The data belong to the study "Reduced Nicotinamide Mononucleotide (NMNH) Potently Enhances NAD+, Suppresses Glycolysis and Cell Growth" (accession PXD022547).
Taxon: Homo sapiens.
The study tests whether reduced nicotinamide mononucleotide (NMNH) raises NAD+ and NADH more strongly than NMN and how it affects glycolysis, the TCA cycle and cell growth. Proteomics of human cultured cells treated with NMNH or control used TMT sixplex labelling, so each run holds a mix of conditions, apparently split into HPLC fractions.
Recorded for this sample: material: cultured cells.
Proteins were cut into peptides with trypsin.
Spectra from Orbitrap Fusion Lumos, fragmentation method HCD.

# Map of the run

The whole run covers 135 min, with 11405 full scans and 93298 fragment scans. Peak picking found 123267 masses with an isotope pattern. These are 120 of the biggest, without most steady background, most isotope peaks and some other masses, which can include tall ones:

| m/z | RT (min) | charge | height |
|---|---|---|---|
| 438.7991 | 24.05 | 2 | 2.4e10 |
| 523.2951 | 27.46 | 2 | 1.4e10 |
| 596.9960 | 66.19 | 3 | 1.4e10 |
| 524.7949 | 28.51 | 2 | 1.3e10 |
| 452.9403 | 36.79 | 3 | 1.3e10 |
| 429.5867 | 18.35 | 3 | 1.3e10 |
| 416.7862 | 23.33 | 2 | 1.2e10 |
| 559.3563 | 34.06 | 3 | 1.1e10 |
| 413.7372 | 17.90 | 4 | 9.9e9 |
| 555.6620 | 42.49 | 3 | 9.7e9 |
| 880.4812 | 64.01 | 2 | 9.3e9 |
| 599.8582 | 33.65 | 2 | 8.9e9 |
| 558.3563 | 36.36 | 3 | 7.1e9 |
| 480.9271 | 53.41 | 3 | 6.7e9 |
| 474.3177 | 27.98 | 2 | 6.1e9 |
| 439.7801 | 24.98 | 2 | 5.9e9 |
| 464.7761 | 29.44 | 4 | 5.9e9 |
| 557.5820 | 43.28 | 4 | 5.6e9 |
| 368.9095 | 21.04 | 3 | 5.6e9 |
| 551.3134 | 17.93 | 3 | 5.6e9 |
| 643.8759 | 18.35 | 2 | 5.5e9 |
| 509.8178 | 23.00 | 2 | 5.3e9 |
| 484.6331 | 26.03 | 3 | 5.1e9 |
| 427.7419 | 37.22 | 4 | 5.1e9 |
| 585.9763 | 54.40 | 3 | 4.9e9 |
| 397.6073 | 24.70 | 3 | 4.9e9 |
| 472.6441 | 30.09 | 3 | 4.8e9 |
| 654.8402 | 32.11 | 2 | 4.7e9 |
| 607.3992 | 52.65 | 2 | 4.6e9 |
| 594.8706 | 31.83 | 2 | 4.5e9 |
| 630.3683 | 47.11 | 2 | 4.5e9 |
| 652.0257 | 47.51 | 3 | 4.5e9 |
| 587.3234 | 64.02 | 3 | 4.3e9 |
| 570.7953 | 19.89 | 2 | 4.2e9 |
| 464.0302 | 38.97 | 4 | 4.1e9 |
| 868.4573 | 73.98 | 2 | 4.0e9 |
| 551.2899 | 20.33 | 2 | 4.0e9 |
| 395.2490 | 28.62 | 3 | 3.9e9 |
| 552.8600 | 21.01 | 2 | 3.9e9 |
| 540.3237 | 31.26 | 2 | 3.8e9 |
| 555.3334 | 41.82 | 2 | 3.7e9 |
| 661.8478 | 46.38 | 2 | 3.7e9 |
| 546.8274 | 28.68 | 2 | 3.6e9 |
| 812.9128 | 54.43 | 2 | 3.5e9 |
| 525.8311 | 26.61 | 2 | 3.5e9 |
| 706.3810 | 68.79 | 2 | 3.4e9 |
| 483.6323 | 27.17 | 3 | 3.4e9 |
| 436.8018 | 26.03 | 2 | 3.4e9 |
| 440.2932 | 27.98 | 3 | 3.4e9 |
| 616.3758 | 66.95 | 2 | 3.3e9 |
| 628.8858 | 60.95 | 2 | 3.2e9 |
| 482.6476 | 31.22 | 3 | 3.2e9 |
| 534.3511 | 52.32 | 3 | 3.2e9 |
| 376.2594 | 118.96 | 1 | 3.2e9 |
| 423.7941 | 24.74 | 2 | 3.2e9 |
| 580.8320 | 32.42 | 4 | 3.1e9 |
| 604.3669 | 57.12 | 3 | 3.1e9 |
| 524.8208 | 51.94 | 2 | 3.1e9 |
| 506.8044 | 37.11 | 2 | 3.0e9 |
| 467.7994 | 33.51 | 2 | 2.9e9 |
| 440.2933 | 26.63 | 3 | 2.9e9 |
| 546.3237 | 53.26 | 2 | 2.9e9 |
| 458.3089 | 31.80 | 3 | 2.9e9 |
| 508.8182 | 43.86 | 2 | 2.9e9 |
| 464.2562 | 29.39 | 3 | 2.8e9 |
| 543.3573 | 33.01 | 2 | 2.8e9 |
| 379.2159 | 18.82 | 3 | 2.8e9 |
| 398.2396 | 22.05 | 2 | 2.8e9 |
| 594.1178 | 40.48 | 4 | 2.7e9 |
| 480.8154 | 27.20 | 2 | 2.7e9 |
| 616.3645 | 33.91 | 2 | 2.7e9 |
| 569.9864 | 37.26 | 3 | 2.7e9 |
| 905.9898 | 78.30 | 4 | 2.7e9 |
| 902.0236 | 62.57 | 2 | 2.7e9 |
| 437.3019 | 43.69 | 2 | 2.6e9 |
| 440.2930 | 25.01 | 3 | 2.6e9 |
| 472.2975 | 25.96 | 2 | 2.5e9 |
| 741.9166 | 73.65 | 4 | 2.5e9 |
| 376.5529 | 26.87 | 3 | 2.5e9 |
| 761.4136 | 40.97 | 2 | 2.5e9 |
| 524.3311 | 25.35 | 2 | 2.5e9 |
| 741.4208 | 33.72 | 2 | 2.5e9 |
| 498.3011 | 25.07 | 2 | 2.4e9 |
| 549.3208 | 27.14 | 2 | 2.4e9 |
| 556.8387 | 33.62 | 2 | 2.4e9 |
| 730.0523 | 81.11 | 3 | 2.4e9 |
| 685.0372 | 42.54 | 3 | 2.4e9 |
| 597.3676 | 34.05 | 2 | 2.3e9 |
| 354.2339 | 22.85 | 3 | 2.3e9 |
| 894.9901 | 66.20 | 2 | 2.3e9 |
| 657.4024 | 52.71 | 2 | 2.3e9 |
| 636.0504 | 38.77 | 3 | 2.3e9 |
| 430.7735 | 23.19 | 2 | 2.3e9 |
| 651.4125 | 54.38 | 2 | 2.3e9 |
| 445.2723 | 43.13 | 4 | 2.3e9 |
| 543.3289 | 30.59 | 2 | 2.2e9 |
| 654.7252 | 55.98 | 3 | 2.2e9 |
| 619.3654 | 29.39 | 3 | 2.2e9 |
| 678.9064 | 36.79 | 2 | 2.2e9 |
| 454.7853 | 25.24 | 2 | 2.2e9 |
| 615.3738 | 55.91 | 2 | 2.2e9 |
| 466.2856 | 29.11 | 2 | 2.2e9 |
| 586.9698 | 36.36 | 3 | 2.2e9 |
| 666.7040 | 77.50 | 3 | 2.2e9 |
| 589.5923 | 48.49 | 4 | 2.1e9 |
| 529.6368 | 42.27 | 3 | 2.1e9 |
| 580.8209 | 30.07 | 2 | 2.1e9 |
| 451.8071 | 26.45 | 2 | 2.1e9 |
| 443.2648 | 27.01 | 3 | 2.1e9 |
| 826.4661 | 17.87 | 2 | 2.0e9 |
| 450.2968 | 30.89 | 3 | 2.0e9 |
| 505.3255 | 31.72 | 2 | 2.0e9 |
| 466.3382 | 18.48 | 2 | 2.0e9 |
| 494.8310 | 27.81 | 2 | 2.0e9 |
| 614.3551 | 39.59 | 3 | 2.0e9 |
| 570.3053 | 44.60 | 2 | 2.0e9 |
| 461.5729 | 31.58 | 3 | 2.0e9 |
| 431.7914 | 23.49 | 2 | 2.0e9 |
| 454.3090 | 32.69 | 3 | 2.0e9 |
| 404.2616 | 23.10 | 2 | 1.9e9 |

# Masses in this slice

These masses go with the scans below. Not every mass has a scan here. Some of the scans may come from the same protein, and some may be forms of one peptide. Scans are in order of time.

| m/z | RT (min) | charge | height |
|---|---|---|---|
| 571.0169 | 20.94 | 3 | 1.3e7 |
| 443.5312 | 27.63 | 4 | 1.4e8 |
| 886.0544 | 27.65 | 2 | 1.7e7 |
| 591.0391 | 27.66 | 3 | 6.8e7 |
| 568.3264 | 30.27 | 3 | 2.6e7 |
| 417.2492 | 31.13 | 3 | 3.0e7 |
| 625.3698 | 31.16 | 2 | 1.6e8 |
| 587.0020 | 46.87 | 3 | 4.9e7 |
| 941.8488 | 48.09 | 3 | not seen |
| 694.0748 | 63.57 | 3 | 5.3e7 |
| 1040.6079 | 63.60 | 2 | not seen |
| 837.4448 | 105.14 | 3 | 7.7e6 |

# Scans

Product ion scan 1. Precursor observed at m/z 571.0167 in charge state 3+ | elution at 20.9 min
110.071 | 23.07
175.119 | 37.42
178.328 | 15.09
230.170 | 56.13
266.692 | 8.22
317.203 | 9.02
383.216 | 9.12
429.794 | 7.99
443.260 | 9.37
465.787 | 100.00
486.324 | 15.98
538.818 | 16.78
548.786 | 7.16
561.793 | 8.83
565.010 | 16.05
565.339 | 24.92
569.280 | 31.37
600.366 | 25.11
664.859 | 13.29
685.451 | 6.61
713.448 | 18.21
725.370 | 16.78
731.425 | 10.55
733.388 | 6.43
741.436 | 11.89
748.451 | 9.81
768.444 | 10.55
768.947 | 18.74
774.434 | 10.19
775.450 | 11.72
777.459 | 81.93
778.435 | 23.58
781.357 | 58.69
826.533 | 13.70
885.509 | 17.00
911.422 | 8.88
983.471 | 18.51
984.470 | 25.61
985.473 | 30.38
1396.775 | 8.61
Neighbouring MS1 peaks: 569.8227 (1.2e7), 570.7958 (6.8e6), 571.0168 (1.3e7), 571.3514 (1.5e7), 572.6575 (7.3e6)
Proposed sequence: K[TMT6plex]QNLLHSEK[TMT6plex]R
Probability: 0.95
Next best: none found
Protein: Protein phosphatase 1 regulatory subunit 12A (PPP1R12A, O14974)
Matched peaks:
175.119  y1
266.692  y2++
748.451  y4
885.509  y5
443.260  y5++
486.324  b2
600.366  b3
713.448  b4
826.533  b5
731.425  y4-NH3
685.451  a4
565.010  precursor-H2O+++
565.339  precursor-NH3+++
110.071  imm H
230.170  cleaved tag

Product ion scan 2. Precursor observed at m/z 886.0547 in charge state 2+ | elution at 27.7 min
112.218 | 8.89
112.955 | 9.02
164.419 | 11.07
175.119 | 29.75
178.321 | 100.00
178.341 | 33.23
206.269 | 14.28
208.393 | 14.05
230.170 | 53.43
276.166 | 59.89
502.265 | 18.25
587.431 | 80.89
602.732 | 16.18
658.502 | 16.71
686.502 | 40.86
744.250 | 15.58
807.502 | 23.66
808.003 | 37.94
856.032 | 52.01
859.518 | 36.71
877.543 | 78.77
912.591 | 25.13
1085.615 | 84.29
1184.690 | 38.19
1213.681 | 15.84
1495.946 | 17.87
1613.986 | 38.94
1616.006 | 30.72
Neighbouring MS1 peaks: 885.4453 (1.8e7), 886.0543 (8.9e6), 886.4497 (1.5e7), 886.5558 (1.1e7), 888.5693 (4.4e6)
Proposed sequence: [TMT6plex]-K[TMT6plex]VPEK[TMT6plex]PETR
Probability: 0.99
Next best: none found
Protein: Spliceosome associated factor 3, U4/U6 recycling protein (SART3, Q15020)
Matched peaks:
175.119  y1
276.166  y2
502.265  y4
859.518  y5
1085.615  y7
1184.690  y8
587.431  b1
686.502  b2
912.591  b4
1495.946  b7
658.502  a2
877.543  precursor-NH3++
230.170  cleaved tag

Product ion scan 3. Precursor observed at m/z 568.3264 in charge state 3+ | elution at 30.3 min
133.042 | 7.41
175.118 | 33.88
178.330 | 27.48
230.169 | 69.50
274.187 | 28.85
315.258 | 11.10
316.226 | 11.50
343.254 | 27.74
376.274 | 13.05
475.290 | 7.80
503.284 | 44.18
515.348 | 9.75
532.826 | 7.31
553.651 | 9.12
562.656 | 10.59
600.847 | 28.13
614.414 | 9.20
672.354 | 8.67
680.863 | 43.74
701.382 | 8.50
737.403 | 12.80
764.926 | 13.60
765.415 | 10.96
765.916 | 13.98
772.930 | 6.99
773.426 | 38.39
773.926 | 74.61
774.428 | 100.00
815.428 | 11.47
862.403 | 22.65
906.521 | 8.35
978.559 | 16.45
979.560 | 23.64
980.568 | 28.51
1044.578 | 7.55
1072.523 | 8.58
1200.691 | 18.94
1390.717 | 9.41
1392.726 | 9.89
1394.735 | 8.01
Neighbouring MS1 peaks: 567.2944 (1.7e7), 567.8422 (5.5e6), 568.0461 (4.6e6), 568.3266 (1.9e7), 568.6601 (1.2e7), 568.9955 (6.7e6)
Proposed sequence: [TMT6plex]-LC[Carbamidomethyl]PTNQEVK[TMT6plex]R
Probability: 0.99
Next best: none found
Protein: Protein TANC1 (TANC1, Q9C0D5)
Matched peaks:
175.118  y1
316.226  y3++
1200.691  y8
600.847  y8++
680.863  y9++
343.254  b1
503.284  b2
701.382  b4
815.428  b5
1072.523  b7
764.926  b9++
515.348  y2-NH3
614.414  y3-NH3
672.354  y9-NH3++
315.258  a1
475.290  a2
562.656  precursor-NH3+++
133.042  imm C(cam)
230.169  cleaved tag

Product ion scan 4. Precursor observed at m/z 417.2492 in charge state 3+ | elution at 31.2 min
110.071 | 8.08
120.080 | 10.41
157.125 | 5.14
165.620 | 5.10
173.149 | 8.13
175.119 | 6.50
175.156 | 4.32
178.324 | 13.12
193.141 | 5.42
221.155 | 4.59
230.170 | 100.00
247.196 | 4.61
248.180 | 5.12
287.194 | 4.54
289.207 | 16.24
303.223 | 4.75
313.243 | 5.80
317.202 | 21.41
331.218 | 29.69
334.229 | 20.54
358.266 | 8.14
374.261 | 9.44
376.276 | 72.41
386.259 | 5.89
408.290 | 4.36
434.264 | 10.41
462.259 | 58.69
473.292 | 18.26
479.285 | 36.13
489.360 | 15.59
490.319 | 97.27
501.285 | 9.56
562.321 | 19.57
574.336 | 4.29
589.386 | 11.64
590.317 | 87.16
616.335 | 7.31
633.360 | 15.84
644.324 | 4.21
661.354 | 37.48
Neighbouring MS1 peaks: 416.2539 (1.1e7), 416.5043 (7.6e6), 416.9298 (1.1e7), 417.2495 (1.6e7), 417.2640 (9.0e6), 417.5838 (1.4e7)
Proposed sequence: [TMT6plex]-TMQAVNK[TMT6plex]
Probability: 0.98
Next best: none found
Protein: Charged multivesicular body protein 2b (CHMP2B, Q9UQN3)
Matched peaks:
376.276  y1
490.319  y2
589.386  y3
331.218  b1
462.259  b2
590.317  b3
661.354  b4
358.266  y1-H2O
473.292  y2-NH3
644.324  b4-NH3
303.223  a1
434.264  a2
562.321  a3
633.360  a4
230.170  cleaved tag

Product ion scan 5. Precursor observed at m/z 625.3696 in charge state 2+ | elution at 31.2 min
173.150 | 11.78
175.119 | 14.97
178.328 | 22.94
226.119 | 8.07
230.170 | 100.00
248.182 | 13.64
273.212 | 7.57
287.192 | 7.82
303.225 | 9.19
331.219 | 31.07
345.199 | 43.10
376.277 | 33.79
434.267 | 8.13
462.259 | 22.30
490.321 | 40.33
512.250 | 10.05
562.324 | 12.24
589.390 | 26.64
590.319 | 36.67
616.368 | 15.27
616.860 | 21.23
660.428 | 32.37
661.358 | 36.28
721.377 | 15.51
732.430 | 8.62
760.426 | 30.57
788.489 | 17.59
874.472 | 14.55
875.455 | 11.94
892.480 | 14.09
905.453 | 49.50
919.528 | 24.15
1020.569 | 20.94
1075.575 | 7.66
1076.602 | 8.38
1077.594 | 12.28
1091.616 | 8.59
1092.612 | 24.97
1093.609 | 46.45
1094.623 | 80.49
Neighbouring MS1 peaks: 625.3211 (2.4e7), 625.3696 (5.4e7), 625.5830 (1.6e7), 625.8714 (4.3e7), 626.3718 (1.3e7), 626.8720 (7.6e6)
The same neutral mass as scan 4, at another charge and at about the same time. Shared peaks include scan 4's b1, b2, b3, b4, y1, y2 and y3.
Proposed sequence: [TMT6plex]-TMQAVNK[TMT6plex]
Probability: 0.99
Next best: none found
Protein: Charged multivesicular body protein 2b (CHMP2B, Q9UQN3)
Matched peaks:
376.277  y1
490.321  y2
589.390  y3
660.428  y4
788.489  y5
919.528  y6
331.219  b1
462.259  b2
590.319  b3
661.358  b4
760.426  b5
874.472  b6
303.225  a1
434.267  a2
562.324  a3
732.430  a5
616.368  precursor-H2O++
616.860  precursor-NH3++
230.170  cleaved tag

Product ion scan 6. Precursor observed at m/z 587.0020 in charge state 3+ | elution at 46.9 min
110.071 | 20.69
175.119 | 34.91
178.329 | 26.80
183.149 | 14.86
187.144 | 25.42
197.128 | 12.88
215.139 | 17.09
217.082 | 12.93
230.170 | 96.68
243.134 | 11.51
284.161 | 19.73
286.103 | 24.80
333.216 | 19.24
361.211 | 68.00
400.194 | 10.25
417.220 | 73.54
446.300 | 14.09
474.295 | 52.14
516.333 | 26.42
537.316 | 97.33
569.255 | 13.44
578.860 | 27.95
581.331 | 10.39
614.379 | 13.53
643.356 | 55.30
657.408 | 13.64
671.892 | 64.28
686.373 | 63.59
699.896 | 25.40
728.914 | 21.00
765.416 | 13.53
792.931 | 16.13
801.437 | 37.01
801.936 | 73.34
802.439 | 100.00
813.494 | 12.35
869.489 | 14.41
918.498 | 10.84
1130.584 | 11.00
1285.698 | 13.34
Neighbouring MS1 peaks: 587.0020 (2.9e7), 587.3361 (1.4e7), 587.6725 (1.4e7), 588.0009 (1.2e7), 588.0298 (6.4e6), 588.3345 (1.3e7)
Proposed sequence: [TMT6plex]-MLPDLK[TMT6plex]ADNQR
Probability: 0.99
Next best: none found
Protein: Protein phosphatase 1 regulatory subunit 12A (PPP1R12A, O14974)
Matched peaks:
175.119  y1
417.220  y3
537.316  y7++
1285.698  y9
643.356  y9++
699.896  y10++
361.211  b1
474.295  b2
686.373  b4
578.860  b6++
614.379  b7++
671.892  b8++
728.914  b9++
400.194  y3-NH3
333.216  a1
446.300  a2
581.331  precursor-NH3+++
657.408  internal DLK[TMT6plex]A
869.489  internal PDLK[TMT6plex]AD
230.170  cleaved tag

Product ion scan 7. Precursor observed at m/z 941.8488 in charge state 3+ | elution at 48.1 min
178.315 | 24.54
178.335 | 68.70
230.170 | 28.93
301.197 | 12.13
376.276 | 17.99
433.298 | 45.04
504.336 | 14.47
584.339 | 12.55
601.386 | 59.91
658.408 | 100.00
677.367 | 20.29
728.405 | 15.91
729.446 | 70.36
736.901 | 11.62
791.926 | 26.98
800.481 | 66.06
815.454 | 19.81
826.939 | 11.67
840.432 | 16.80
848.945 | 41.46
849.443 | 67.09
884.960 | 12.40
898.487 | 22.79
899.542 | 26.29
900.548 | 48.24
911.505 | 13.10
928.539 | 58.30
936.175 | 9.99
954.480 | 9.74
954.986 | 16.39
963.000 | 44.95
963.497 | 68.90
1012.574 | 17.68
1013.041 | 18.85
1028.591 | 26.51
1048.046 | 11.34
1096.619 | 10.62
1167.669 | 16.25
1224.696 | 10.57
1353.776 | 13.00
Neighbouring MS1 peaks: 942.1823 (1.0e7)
Proposed sequence: [TMT6plex]-RVENSIPAAGETQNVEVAAGPAGK[TMT6plex]
Probability: 0.99
Next best: none found
Protein: Spliceosome associated factor 3, U4/U6 recycling protein (SART3, Q15020)
Matched peaks:
376.276  y1
433.298  y2
504.336  y3
601.386  y4
301.197  y4++
658.408  y5
729.446  y6
800.481  y7
899.542  y8
1028.591  y9
815.454  b5
928.539  b6
1096.619  b8
1167.669  b9
584.339  b9++
1224.696  b10
677.367  b11++
791.926  b13++
848.945  b14++
898.487  b15++
963.000  b16++
1048.046  b18++
911.505  b6-NH3
840.432  b14-NH3++
954.480  b16-NH3++
900.548  a6
936.175  precursor-NH3+++
230.170  cleaved tag
849.443  b14++ isotope
954.986  b16-NH3++ isotope
963.497  b16++ isotope

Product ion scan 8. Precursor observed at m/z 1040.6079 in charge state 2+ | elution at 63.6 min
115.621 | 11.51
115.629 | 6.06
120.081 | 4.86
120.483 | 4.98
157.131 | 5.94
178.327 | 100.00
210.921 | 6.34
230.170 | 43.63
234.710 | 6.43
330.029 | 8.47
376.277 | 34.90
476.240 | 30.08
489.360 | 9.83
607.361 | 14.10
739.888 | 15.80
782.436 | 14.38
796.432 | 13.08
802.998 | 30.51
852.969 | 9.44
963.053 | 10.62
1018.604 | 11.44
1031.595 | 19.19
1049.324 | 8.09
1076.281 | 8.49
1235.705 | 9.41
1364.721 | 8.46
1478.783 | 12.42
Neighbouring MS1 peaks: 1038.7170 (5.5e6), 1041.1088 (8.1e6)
Proposed sequence: [TMT6plex]-MDGMTIK[TMT6plex]ENIIK[TMT6plex]
Probability: 0.99
Next best: none found
Protein: Spliceosome associated factor 3, U4/U6 recycling protein (SART3, Q15020)
Matched peaks:
376.277  y1
489.360  y2
802.998  y10++
476.240  b2
1235.705  b7
1364.721  b8
1478.783  b9
739.888  b9++
796.432  b10++
852.969  b11++
1031.595  precursor-H2O++
230.170  cleaved tag

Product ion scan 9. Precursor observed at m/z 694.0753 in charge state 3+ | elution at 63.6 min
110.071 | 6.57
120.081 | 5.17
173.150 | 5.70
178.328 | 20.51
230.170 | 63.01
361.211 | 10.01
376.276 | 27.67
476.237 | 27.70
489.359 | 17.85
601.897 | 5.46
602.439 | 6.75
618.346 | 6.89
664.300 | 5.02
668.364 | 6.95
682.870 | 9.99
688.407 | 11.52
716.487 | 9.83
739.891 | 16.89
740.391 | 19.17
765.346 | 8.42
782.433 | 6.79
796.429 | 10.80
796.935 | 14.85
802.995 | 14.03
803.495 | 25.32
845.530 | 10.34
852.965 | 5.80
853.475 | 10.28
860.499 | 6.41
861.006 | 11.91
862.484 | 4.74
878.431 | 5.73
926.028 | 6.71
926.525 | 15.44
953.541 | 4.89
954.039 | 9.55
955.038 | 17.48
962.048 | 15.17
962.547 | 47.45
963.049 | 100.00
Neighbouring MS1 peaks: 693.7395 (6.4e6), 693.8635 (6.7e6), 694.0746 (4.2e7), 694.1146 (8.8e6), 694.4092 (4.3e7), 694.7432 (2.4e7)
Same neutral mass as scan 8, at another charge and at about the same time. Recurring here: that scan's b2, b9++, b10++, y1, y2 and y10++.
Proposed sequence: [TMT6plex]-MDGMTIK[TMT6plex]ENIIK[TMT6plex]
Probability: 0.99
Next best: none found
Protein: Spliceosome associated factor 3, U4/U6 recycling protein (SART3, Q15020)
Matched peaks:
376.276  y1
489.359  y2
602.439  y3
716.487  y4
845.530  y5
601.897  y6++
802.995  y10++
361.211  b1
476.237  b2
664.300  b4
765.346  b5
878.431  b6
618.346  b7++
682.870  b8++
739.891  b9++
796.429  b10++
230.170  cleaved tag
740.391  b9++ isotope
796.935  b10++ isotope
803.495  y10++ isotope

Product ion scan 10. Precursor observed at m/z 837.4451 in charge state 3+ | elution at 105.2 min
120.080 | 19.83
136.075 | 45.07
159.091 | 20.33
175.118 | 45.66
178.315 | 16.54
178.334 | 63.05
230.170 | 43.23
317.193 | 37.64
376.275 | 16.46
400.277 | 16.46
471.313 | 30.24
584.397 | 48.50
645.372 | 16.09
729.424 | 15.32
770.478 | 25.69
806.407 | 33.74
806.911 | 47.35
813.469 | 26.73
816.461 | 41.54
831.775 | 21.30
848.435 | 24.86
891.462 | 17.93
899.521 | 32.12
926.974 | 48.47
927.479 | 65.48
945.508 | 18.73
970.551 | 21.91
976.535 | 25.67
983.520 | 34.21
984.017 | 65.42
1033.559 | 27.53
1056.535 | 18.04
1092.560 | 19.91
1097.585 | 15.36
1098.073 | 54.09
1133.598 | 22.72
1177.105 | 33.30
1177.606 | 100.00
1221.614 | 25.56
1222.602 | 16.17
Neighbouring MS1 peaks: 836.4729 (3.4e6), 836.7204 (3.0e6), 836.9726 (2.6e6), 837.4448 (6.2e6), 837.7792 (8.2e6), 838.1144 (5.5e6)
Proposed sequence: [TMT6plex]-GLALWEAYREFESAIVEAAR
Probability: 0.99
Next best: none found
Protein: Spliceosome associated factor 3, U4/U6 recycling protein (SART3, Q15020)
Matched peaks:
175.118  y1
317.193  y3
729.424  y7
816.461  y8
945.508  y9
1092.560  y10
1221.614  y11
806.407  y14++
400.277  b2
471.313  b3
584.397  b4
770.478  b5
899.521  b6
970.551  b7
645.372  b9++
891.462  b13++
926.974  b14++
983.520  b15++
1097.585  b17++
927.479  y9-H2O
831.775  precursor-NH3+++
120.080  imm F
136.075  imm Y
159.091  imm W
230.170  cleaved tag
806.911  y14++ isotope
984.017  b15++ isotope

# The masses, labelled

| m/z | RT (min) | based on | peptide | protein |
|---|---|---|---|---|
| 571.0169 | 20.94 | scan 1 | K[TMT6plex]QNLLHSEK[TMT6plex]R | PPP1R12A |
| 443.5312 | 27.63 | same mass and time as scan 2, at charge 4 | [TMT6plex]-K[TMT6plex]VPEK[TMT6plex]PETR | SART3 |
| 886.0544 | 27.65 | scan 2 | [TMT6plex]-K[TMT6plex]VPEK[TMT6plex]PETR | SART3 |
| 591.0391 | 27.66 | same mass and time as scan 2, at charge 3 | [TMT6plex]-K[TMT6plex]VPEK[TMT6plex]PETR | SART3 |
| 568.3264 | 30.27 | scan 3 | [TMT6plex]-LC[Carbamidomethyl]PTNQEVK[TMT6plex]R | TANC1 |
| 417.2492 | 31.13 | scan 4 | [TMT6plex]-TMQAVNK[TMT6plex] | CHMP2B |
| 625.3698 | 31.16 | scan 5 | [TMT6plex]-TMQAVNK[TMT6plex] | CHMP2B |
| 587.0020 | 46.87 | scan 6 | [TMT6plex]-MLPDLK[TMT6plex]ADNQR | PPP1R12A |
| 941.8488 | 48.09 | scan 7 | [TMT6plex]-RVENSIPAAGETQNVEVAAGPAGK[TMT6plex] | SART3 |
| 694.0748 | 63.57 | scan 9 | [TMT6plex]-MDGMTIK[TMT6plex]ENIIK[TMT6plex] | SART3 |
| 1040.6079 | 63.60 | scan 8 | [TMT6plex]-MDGMTIK[TMT6plex]ENIIK[TMT6plex] | SART3 |
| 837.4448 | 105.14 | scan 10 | [TMT6plex]-GLALWEAYREFESAIVEAAR | SART3 |

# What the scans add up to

- Scans 1 and 6: 2 peptides of Protein phosphatase 1 regulatory subunit 12A (PPP1R12A, O14974). These scans cover residues 286-295 and 1003-1013 of its 1030 residues.
- Scans 2, 7, 8, 9 and 10: 4 peptides of Spliceosome associated factor 3, U4/U6 recycling protein (SART3, Q15020). These scans cover residues 224-243, 646-669, 861-872 and 882-890 of its 963 residues.